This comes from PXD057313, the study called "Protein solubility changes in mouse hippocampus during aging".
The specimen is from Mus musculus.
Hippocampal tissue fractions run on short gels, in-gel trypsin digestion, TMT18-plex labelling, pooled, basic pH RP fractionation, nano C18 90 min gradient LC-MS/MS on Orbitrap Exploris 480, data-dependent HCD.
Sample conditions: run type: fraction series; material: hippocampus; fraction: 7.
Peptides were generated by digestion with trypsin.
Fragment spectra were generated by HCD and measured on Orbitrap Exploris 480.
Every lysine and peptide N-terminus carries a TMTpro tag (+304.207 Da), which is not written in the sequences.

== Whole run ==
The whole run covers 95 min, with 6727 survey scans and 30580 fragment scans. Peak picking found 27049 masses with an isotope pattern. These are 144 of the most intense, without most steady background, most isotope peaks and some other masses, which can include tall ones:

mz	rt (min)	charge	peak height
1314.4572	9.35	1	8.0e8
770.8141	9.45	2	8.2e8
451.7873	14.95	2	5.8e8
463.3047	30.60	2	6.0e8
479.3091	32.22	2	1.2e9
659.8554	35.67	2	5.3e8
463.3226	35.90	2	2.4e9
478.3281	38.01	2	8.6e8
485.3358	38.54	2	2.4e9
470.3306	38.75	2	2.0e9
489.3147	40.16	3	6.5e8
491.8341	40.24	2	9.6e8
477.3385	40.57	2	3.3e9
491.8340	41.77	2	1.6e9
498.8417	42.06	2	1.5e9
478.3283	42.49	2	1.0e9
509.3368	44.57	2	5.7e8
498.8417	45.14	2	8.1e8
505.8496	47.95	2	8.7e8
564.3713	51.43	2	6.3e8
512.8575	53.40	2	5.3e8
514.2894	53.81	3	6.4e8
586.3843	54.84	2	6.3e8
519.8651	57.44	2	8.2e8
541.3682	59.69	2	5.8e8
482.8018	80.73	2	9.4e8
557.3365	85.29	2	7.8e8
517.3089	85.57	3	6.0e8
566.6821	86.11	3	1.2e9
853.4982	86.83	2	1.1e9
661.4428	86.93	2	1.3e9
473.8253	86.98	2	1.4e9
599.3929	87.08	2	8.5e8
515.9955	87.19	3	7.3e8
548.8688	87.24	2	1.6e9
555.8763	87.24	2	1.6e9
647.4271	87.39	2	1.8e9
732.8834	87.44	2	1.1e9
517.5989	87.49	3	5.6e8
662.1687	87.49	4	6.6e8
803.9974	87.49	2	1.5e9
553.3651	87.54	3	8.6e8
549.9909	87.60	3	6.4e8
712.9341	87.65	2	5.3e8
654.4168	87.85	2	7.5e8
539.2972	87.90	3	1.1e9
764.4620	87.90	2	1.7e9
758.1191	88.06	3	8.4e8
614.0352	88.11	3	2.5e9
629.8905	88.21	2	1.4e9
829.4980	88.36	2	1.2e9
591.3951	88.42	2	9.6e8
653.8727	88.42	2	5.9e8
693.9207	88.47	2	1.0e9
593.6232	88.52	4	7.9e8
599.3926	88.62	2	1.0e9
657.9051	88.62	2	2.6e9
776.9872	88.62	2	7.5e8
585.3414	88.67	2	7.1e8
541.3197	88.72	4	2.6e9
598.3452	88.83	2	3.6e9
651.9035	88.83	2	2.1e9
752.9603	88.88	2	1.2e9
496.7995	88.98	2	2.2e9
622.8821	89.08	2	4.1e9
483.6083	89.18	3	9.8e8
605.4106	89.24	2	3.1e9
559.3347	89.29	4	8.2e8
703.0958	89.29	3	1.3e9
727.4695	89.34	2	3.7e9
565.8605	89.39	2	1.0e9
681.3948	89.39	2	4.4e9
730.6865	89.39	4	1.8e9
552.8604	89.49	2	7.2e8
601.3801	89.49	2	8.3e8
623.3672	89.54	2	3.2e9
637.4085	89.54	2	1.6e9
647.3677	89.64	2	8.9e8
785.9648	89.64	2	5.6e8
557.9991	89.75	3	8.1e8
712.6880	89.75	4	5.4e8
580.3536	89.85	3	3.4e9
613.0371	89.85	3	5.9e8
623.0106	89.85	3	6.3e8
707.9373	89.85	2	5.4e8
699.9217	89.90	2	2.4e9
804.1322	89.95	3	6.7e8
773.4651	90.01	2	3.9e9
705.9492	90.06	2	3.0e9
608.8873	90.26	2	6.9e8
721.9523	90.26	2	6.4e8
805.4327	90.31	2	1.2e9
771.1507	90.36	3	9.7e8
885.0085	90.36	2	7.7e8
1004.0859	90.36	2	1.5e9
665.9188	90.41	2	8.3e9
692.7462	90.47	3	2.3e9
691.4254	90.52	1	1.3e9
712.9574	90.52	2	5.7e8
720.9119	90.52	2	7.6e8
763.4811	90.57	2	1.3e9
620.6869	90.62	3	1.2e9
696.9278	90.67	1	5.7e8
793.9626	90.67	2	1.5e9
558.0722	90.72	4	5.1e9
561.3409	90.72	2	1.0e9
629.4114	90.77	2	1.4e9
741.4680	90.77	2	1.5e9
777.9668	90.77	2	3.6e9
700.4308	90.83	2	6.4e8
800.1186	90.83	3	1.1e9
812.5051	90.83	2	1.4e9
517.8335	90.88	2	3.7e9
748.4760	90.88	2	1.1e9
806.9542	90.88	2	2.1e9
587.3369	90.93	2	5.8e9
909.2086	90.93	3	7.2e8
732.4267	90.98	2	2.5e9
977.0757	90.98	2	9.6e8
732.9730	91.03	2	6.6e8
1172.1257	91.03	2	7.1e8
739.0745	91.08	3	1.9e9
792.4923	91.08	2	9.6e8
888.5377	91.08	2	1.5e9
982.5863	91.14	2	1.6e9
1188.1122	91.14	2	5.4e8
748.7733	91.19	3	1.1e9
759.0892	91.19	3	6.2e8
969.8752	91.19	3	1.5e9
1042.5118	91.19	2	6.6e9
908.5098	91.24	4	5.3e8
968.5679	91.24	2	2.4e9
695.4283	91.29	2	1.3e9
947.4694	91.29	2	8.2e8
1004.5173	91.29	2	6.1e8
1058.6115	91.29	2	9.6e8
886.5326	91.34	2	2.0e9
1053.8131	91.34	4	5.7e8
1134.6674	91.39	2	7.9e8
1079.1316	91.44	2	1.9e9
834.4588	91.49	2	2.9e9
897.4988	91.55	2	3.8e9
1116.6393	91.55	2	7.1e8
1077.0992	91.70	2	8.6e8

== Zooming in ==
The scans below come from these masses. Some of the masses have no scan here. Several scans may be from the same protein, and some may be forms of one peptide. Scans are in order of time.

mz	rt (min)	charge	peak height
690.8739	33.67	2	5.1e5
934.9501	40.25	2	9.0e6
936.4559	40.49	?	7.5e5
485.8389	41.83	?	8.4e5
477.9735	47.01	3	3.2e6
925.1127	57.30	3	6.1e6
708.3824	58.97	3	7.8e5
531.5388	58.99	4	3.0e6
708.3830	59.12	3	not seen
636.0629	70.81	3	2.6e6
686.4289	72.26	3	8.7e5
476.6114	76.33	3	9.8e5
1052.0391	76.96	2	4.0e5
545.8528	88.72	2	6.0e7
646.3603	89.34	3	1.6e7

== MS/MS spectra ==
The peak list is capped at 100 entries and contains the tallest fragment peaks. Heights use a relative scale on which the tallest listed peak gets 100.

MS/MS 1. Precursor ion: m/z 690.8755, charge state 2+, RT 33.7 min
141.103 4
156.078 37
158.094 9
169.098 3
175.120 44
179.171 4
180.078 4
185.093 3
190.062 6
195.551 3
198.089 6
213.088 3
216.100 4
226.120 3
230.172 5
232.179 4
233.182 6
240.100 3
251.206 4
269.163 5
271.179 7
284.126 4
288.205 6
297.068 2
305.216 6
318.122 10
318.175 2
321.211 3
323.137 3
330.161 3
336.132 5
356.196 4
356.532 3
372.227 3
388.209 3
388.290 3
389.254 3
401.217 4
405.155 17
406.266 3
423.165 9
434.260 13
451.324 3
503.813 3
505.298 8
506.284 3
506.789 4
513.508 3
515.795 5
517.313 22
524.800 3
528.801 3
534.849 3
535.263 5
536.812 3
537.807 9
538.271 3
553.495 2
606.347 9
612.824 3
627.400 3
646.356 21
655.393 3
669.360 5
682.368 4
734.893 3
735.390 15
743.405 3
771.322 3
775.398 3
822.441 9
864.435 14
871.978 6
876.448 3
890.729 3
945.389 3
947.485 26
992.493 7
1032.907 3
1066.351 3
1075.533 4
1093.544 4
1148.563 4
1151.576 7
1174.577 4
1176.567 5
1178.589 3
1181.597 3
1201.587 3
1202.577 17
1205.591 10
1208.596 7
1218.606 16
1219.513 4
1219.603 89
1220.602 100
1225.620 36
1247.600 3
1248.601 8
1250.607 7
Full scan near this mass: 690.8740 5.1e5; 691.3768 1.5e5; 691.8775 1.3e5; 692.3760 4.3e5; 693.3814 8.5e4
Peak identities: 175.120 y_1, 288.205 y_2, 389.254 y_3, 517.313 y_4, 646.356 y_5, 775.398 y_6, 876.448 y_7, 947.485 y_8, 434.260 b_1, 505.298 b_2, 606.347 b_3, 735.390 b_4, 864.435 b_5, 992.493 b_6, 1093.544 b_7, 158.094 y_1-NH3, 271.179 y_2-NH3, 372.227 y_3-NH3, 1075.533 b_7-H2O, 406.266 a_1, 305.216 cleaved tag
Interpretation: EATEEQTLR, probability 0.99
From: TBC1 domain family member 30 (Tbc1d30, Q69ZT9)

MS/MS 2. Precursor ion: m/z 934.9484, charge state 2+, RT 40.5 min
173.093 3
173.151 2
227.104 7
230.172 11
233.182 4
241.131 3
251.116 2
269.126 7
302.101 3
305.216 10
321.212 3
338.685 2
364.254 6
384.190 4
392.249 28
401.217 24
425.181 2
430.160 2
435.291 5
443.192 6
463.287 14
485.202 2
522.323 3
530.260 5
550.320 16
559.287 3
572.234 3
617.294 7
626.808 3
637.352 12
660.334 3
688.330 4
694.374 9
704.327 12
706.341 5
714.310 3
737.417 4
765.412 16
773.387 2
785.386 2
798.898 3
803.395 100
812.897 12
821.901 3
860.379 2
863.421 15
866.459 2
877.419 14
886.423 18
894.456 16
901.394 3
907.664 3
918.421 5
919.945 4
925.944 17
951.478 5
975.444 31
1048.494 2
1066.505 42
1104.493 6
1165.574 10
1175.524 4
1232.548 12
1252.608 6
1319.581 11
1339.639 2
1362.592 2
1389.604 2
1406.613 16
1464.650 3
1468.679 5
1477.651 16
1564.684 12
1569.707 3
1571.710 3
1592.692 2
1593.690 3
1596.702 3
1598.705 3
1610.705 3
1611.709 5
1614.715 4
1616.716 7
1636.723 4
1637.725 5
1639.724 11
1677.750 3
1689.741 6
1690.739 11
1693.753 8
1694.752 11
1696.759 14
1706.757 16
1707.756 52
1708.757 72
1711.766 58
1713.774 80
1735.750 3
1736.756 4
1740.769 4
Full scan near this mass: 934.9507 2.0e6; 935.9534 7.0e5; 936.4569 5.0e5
Peak identities: 401.217 y_3, 530.260 y_4, 617.294 y_5, 704.327 y_6, 803.395 y_7, 918.421 y_8, 975.444 y_9, 1104.493 y_10, 1175.524 y_11, 1232.548 y_12, 1319.581 y_13, 1406.613 y_14, 1477.651 y_15, 392.249 b_1, 463.287 b_2, 550.320 b_3, 637.352 b_4, 694.374 b_5, 765.412 b_6, 894.456 b_7, 951.478 b_8, 1066.505 b_9, 1165.574 b_10, 1252.608 b_11, 1339.639 b_12, 1468.679 b_13, 812.897 b_14++, 877.419 b_15++, 227.104 y_2-H2O, 384.190 y_3-NH3, 785.386 y_7-H2O, 901.394 y_8-NH3, 1048.494 b_9-H2O, 364.254 a_1, 435.291 a_2, 522.323 a_3, 737.417 a_6, 866.459 a_7, 925.944 p-H2O++, 302.101 int EGD, 305.216 cleaved tag
Interpretation: SASSGAEGDVSSEREP, probability 0.99
From: D-aminoacyl-tRNA deacylase 1 (Dtd1, Q9DD18)

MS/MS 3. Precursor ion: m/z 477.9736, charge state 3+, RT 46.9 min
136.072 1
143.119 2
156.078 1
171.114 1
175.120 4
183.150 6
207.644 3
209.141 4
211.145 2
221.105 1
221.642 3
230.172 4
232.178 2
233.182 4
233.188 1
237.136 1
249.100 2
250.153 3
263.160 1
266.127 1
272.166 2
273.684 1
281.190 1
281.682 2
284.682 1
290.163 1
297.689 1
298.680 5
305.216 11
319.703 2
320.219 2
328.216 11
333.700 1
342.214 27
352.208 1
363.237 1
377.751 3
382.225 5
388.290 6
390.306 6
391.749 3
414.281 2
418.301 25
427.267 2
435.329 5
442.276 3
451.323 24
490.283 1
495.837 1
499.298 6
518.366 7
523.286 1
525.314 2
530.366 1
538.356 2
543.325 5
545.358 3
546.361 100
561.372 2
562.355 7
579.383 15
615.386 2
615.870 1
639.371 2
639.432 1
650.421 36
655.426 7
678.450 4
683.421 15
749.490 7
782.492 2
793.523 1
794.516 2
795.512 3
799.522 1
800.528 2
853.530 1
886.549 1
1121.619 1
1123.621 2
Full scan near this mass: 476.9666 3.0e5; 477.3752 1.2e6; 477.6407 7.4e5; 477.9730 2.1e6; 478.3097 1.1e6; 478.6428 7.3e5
Peak identities: 451.323 y_1, 579.383 y_2, 650.421 y_3, 749.490 y_4, 886.549 y_5, 418.301 b_1, 546.361 b_2, 683.421 b_3, 342.214 b_3++, 782.492 b_4, 391.749 b_4++, 853.530 b_5, 427.267 b_5++, 561.372 y_2-H2O, 562.355 y_2-NH3, 281.682 y_2-NH3++, 499.298 y_6-NH3++, 333.700 b_3-NH3++, 390.306 a_1, 518.366 a_2, 655.426 a_3, 143.119 int VA-CO, 171.114 int VA, 209.141 int HV-CO, 237.136 int HV, 266.127 int QH, 305.216 cleaved tag
Interpretation: LQHVAQK, probability 0.99
From: A-kinase anchor protein 9 (Akap9, Q70FJ1)

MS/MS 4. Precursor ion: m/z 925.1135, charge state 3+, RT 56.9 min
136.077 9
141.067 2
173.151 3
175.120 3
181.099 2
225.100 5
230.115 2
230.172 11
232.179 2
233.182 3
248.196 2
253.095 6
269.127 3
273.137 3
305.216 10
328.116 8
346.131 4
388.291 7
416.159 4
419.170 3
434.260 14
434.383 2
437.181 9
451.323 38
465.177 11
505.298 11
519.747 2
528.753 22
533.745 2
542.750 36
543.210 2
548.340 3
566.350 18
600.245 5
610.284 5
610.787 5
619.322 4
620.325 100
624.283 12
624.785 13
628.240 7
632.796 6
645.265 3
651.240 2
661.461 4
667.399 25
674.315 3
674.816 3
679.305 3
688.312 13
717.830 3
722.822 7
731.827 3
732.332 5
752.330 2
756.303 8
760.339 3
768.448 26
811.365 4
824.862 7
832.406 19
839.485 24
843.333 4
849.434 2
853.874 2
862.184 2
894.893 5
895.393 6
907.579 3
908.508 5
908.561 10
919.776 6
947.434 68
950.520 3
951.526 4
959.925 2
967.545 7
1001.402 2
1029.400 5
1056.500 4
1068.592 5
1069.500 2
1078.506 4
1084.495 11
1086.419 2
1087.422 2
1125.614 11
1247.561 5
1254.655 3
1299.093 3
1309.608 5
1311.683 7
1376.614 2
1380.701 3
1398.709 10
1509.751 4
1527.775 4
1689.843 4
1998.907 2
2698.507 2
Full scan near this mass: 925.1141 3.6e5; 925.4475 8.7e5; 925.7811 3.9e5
Peak identities: 451.323 y_1, 566.350 y_2, 667.399 y_3, 768.448 y_4, 839.485 y_5, 967.545 y_6, 1068.592 y_7, 1125.614 y_8, 1254.655 y_9, 1311.683 y_10, 1398.709 y_11, 1689.843 y_13, 434.260 b_1, 505.298 b_2, 620.325 b_3, 832.406 b_5, 947.434 b_6, 1084.495 b_7, 542.750 b_7++, 1247.561 b_8, 624.283 b_8++, 688.312 b_9++, 731.827 b_10++, 760.339 b_11++, 824.862 b_12++, 548.340 y_2-H2O, 950.520 y_6-NH3, 619.322 y_9-NH3++, 1380.701 y_11-H2O, 1509.751 y_12-NH3, 533.745 b_7-H2O++, 679.305 b_9-H2O++, 722.822 b_10-H2O++, 894.893 b_14-H2O++, 1056.500 a_7, 225.100 int DH-CO, 230.115 int TQ, 253.095 int DH, 328.116 int DPD, 416.159 int DHY, 465.177 int PDDH, 628.240 int PDDHY, 756.303 int PDDHYQ, 136.077 Imm-Y, 305.216 cleaved tag, 624.785 b_8++ 13C, 732.332 b_10++ 13C, 895.393 b_14-H2O++ 13C
Interpretation: EADPDDHYQSGEGTQATTDK, probability 0.99
From: Inositol 1,4,5-trisphosphate-gated calcium channel ITPR1 (Itpr1, P11881)

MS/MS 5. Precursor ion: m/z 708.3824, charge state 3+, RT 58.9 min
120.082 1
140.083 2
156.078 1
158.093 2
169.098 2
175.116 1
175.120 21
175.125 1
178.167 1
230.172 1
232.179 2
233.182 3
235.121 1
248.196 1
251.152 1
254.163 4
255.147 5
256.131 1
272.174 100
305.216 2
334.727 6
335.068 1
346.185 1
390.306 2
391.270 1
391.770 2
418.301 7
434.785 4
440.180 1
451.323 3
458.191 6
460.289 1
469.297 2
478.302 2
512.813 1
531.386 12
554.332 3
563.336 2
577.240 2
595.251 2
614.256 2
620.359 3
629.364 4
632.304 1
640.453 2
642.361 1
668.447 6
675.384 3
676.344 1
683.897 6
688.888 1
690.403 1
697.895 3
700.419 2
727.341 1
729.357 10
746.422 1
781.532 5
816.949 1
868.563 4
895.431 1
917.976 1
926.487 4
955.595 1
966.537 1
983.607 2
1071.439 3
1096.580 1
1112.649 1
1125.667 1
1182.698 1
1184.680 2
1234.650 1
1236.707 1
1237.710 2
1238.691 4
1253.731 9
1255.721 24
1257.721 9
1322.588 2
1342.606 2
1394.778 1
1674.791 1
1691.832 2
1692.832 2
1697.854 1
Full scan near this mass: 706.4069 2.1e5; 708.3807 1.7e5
Peak identities: 175.120 y_1, 272.174 y_2, 632.304 y_6, 729.357 y_7, 1342.606 y_13, 418.301 b_1, 531.386 b_2, 668.447 b_3, 334.727 b_3++, 781.532 b_4, 391.270 b_4++, 868.563 b_5, 434.785 b_5++, 955.595 b_6, 478.302 b_6++, 1257.721 b_9, 629.364 b_9++, 1394.778 b_10, 697.895 b_10++, 746.422 b_11++, 926.487 b_15++, 158.093 y_1-NH3, 254.163 y_2-H2O, 255.147 y_2-NH3, 469.297 b_6-H2O++, 512.813 b_7-H2O++, 1125.667 b_8-H2O, 563.336 b_8-H2O++, 620.359 b_9-H2O++, 688.888 b_10-H2O++, 816.949 b_13-NH3++, 917.976 b_15-NH3++, 390.306 a_1, 640.453 a_3, 169.098 int PA, 235.121 int HP, 251.152 int LH, 256.131 int PAS, 458.191 int PASSD, 305.216 cleaved tag
Interpretation: LLHLSSSTNHPASSDPR, probability 0.99
From: Cyclin-dependent kinase-like 5 (Cdkl5, Q3UTQ8)

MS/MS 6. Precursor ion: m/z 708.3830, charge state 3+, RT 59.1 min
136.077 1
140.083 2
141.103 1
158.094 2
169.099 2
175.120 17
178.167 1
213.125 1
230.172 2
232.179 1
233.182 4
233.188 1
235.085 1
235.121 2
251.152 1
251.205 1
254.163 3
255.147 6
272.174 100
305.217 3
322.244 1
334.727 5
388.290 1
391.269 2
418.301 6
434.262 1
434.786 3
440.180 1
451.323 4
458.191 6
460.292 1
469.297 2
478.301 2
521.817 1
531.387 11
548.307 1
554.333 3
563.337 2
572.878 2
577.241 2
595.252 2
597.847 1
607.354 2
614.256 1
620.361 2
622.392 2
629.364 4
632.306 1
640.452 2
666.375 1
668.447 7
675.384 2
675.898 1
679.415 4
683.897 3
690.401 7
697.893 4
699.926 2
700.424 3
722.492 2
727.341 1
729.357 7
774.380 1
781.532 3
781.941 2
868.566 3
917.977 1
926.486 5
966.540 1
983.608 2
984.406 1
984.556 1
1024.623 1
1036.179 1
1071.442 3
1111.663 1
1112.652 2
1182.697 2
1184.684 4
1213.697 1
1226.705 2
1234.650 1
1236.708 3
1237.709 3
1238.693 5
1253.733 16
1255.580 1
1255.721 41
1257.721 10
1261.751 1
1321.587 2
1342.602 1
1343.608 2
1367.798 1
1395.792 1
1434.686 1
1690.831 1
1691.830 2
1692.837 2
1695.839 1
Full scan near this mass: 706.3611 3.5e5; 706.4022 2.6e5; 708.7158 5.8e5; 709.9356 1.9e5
Same precursor as scan 5 and at about the same time. Shared peaks include scan 5's b_9++, b_10++, b_15++, y_1, y_2, y_6, y_7 and y_13.
Peak identities: 175.120 y_1, 272.174 y_2, 632.306 y_6, 729.357 y_7, 1255.580 y_12, 1342.602 y_13, 418.301 b_1, 531.387 b_2, 668.447 b_3, 334.727 b_3++, 781.532 b_4, 391.269 b_4++, 868.566 b_5, 434.786 b_5++, 478.301 b_6++, 521.817 b_7++, 1257.721 b_9, 629.364 b_9++, 697.893 b_10++, 781.941 b_12++, 926.486 b_15++, 158.094 y_1-NH3, 254.163 y_2-H2O, 255.147 y_2-NH3, 469.297 b_6-H2O++, 1024.623 b_7-H2O, 563.337 b_8-H2O++, 620.361 b_9-H2O++, 917.977 b_15-NH3++, 640.452 a_3, 141.103 int PA-CO, 169.099 int PA, 235.121 int HP, 251.152 int LH, 458.191 int PASSD, 305.217 cleaved tag, 1343.608 y_13 13C
Interpretation: LLHLSSSTNHPASSDPR, probability 0.99
From: Cyclin-dependent kinase-like 5 (Cdkl5, Q3UTQ8)

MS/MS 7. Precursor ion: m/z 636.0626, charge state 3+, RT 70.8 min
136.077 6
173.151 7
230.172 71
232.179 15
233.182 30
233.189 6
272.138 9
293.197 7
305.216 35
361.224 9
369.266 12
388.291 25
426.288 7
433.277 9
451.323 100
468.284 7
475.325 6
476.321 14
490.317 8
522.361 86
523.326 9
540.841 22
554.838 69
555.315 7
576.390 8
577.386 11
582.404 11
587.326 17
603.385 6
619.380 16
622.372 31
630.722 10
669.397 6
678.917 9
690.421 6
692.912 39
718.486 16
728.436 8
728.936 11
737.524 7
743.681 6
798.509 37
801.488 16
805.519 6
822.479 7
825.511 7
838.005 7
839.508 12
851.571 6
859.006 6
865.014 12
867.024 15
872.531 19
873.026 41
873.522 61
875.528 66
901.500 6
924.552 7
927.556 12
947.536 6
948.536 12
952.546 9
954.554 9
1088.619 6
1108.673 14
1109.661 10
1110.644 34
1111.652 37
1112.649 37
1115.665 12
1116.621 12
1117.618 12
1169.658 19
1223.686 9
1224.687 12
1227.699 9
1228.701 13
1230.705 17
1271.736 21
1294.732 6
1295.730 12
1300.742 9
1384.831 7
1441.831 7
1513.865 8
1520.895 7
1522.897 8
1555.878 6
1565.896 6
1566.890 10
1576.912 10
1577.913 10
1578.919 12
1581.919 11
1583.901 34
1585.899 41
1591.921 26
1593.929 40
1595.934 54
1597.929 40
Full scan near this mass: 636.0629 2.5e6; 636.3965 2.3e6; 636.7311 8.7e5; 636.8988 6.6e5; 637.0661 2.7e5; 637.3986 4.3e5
Peak identities: 451.323 y_1, 522.361 y_2, 798.509 y_4, 927.556 y_5, 1169.658 y_7, 737.524 b_1, 369.266 b_1++, 851.571 b_2, 426.288 b_2++, 490.317 b_3++, 1108.673 b_4, 554.838 b_4++, 1271.736 b_5, 1384.831 b_6, 692.912 b_6++, 728.436 b_7++, 136.077 Imm-Y, 305.216 cleaved tag, 728.936 b_7++ 13C
Interpretation: KNQEYIAK, probability 0.99
From: Inositol 1,4,5-trisphosphate-gated calcium channel ITPR1 (Itpr1, P11881) (or a close relative)

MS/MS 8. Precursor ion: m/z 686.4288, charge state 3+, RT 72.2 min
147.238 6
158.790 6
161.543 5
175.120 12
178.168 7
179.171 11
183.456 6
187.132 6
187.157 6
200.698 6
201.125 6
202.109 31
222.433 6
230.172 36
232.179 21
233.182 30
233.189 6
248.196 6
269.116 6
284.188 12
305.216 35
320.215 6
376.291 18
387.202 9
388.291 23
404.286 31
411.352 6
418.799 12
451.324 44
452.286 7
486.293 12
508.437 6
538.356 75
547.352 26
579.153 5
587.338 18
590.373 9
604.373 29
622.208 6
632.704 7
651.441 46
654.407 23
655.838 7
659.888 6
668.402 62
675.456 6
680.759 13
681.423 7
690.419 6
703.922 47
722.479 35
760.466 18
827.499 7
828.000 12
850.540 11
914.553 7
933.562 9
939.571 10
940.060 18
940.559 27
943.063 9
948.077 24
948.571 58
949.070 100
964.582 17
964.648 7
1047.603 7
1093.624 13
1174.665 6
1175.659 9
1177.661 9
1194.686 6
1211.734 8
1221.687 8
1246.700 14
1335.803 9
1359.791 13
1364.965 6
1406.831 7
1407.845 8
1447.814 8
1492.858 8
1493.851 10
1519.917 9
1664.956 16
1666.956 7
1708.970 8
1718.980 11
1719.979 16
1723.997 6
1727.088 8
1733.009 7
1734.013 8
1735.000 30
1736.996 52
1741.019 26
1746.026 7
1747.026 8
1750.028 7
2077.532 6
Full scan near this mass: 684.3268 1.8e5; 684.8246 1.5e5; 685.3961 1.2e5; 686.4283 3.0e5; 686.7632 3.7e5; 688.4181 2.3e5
Peak identities: 451.324 y_1, 538.356 y_2, 651.441 y_3, 722.479 y_4, 850.540 y_5, 964.582 y_6, 1093.624 y_7, 1221.687 y_8, 827.499 y_9++, 404.286 b_1, 418.799 b_2++, 964.648 b_3, 547.352 b_4++, 604.373 b_5++, 1335.803 b_6, 668.402 b_6++, 1406.831 b_7, 703.922 b_7++, 1519.917 b_8, 760.466 b_8++, 659.888 b_6-NH3++, 376.291 a_1, 680.759 p-NH3+++, 690.419 int KQE, 305.216 cleaved tag, 828.000 y_9++ 13C, 1407.845 b_7 13C
Interpretation: VKQENQALSK, probability 0.99
From: Testis-specific gene 10 protein (Tsga10, Q6NY15)

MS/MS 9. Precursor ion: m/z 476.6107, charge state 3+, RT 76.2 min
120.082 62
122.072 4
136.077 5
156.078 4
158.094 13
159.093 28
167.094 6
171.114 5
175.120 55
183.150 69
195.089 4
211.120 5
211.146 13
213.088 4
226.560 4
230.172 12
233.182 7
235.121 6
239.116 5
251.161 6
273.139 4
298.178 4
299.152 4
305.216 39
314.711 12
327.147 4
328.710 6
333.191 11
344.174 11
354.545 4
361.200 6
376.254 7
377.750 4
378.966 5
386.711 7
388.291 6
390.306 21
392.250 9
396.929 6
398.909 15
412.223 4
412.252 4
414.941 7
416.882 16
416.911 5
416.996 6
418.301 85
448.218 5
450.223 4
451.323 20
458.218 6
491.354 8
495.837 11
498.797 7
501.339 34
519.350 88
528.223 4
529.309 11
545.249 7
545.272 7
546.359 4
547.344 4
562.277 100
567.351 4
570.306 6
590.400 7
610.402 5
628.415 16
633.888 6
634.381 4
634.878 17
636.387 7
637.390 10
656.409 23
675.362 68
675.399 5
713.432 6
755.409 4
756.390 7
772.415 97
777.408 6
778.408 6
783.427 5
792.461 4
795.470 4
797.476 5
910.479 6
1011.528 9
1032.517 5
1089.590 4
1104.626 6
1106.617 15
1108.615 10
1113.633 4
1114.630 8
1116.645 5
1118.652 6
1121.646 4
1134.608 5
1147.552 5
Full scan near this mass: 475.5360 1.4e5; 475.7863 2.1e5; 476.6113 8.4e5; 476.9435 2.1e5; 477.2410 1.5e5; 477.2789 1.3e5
Peak identities: 175.120 y_1, 361.200 y_2, 562.277 y_4, 675.362 y_5, 772.415 y_6, 386.711 y_6++, 418.301 b_1, 519.350 b_2, 656.409 b_3, 328.710 b_3++, 158.094 y_1-NH3, 344.174 y_2-NH3, 458.218 y_3-NH3, 545.249 y_4-NH3, 501.339 b_2-H2O, 390.306 a_1, 491.354 a_2, 628.415 a_3, 183.150 int PI-CO, 211.120 int TH-CO, 211.146 int PI, 235.121 int HP, 239.116 int TH, 298.178 int PIS, 412.223 int PISN, 159.093 Imm-W, 305.216 cleaved tag
Interpretation: LTHPISNWR, probability 0.99
From: Lysophosphatidylcholine acyltransferase 2 (Lpcat2, Q8BYI6)

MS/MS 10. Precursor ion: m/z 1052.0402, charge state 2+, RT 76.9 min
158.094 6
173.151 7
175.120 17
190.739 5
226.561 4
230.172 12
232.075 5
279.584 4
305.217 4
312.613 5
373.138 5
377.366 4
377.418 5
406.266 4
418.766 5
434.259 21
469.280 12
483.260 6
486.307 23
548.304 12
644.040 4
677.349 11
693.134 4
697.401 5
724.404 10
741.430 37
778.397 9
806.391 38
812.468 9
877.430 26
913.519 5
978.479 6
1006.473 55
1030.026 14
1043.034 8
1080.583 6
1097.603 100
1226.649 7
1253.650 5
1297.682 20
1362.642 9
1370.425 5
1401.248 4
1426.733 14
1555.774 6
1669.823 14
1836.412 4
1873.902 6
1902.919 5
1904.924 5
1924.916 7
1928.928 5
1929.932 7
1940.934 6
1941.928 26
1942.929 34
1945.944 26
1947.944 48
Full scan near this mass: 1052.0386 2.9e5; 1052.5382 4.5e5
Peak identities: 175.120 y_1, 486.307 y_4, 741.430 y_7, 812.468 y_8, 913.519 y_9, 1097.603 y_11, 1226.649 y_12, 1297.682 y_13, 1426.733 y_14, 1555.774 y_15, 778.397 y_15++, 1669.823 y_16, 434.259 b_1, 548.304 b_2, 677.349 b_3, 806.391 b_4, 877.430 b_5, 1006.473 b_6, 1362.642 b_10, 158.094 y_1-NH3, 469.280 y_4-NH3, 724.404 y_7-NH3, 1080.583 y_11-NH3, 406.266 a_1, 978.479 a_6, 1043.034 p-H2O++, 373.138 int NEE, 305.217 cleaved tag
Interpretation: ENEEAEPSTAPGTPTLR, probability 0.99
From: ATP-binding cassette sub-family C member 4 (Abcc4, E9Q236)

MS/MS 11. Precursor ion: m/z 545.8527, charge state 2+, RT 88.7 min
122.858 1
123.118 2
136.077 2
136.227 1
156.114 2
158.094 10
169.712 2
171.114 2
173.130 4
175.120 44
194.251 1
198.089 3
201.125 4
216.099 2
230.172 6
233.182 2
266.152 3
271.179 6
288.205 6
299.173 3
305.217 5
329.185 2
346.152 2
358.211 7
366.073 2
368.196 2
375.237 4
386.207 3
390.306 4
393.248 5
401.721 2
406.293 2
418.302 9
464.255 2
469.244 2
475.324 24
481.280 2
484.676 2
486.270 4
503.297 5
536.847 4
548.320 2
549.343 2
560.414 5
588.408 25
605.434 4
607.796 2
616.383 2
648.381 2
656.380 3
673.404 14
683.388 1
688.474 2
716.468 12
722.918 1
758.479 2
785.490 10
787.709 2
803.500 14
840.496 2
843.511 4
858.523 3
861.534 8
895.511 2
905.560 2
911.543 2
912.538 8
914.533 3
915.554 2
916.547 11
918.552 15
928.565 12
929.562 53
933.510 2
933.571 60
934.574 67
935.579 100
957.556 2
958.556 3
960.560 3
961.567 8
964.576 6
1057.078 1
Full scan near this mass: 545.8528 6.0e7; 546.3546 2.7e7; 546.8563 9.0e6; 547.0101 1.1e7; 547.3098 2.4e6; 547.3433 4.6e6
Peak identities: 175.120 y_1, 288.205 y_2, 375.237 y_3, 503.297 y_4, 616.383 y_5, 673.404 y_6, 418.302 b_1, 475.324 b_2, 588.408 b_3, 716.468 b_4, 803.500 b_5, 158.094 y_1-NH3, 271.179 y_2-NH3, 358.211 y_3-NH3, 486.270 y_4-NH3, 656.380 y_6-NH3, 785.490 b_5-H2O, 390.306 a_1, 560.414 a_3, 688.474 a_4, 536.847 p-H2O++, 299.173 int GLQ, 329.185 int LQS, 386.207 int GLQS, 305.217 cleaved tag
Interpretation: LGLQSLR, probability 0.99
From: ADP-ribosylation factor 4 (Arf4, P61750)

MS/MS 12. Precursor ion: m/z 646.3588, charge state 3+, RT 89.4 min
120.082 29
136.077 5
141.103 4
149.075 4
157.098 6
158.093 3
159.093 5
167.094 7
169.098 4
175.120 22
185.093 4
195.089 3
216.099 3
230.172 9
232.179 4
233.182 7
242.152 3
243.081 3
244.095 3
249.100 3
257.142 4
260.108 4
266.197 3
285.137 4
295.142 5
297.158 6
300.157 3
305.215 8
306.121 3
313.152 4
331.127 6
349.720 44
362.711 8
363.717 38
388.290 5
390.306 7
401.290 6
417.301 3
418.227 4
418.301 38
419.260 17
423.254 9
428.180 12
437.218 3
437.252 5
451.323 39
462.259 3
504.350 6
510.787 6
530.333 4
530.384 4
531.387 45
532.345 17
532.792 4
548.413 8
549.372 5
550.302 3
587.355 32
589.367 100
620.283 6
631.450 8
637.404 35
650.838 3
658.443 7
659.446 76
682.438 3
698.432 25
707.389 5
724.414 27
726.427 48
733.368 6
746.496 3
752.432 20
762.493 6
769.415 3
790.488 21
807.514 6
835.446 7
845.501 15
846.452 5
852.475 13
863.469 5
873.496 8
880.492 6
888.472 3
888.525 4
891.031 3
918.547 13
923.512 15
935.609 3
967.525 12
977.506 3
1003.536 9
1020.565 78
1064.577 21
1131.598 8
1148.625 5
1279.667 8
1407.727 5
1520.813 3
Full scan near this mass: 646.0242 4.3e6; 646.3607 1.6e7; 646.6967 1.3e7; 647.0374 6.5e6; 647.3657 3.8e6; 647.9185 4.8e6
Peak identities: 451.323 y_1, 637.404 y_2, 752.432 y_3, 880.492 y_4, 967.525 y_5, 1064.577 y_6, 532.792 y_6++, 419.260 b_1, 532.345 b_2, 589.367 b_3, 726.427 b_4, 363.717 b_4++, 873.496 b_5, 437.252 b_5++, 650.838 b_9++, 863.469 y_4-NH3, 504.350 a_2, 698.432 a_4, 845.501 a_5, 295.142 int PSQ-H2O, 313.152 int PSQ, 331.127 int SQD, 428.180 int PSQD, 120.082 Imm-F, 159.093 Imm-W, 305.215 cleaved tag
Interpretation: NLGHFPSQDWK, probability 0.99
From: SURP and G-patch domain-containing protein 2 (Sugp2, Q8CH09)

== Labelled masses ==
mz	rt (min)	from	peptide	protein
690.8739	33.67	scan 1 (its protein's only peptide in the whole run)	EATEEQTLR	Tbc1d30 (rests on one peptide)
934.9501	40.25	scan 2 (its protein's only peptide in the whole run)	SASSGAEGDVSSEREP	Dtd1 (rests on one peptide)
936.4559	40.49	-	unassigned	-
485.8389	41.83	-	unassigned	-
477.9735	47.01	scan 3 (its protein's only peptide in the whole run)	LQHVAQK	Akap9 (rests on one peptide)
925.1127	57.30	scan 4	EADPDDHYQSGEGTQATTDK	Itpr1
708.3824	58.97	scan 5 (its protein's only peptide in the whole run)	LLHLSSSTNHPASSDPR	Cdkl5 (rests on one peptide)
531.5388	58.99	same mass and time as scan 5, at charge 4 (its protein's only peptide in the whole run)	LLHLSSSTNHPASSDPR	Cdkl5 (rests on one peptide)
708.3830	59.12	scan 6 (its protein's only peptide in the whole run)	LLHLSSSTNHPASSDPR	Cdkl5 (rests on one peptide)
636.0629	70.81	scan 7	KNQEYIAK	Itpr1 (or a close relative)
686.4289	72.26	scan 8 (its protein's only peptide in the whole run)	VKQENQALSK	Tsga10 (rests on one peptide)
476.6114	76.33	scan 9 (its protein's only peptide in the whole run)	LTHPISNWR	Lpcat2 (rests on one peptide)
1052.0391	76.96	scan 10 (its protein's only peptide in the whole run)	ENEEAEPSTAPGTPTLR	Abcc4 (rests on one peptide)
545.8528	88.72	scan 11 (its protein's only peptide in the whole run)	LGLQSLR	Arf4 (rests on one peptide)
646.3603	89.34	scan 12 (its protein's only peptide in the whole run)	NLGHFPSQDWK	Sugp2 (rests on one peptide)

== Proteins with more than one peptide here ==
- Scans 4 and 7: 2 peptides of Inositol 1,4,5-trisphosphate-gated calcium channel ITPR1 (Itpr1, P11881). These scans cover residues 569-576 and 1932-1951 of its 2749 residues. 1 of the peptides could also come from a close relative.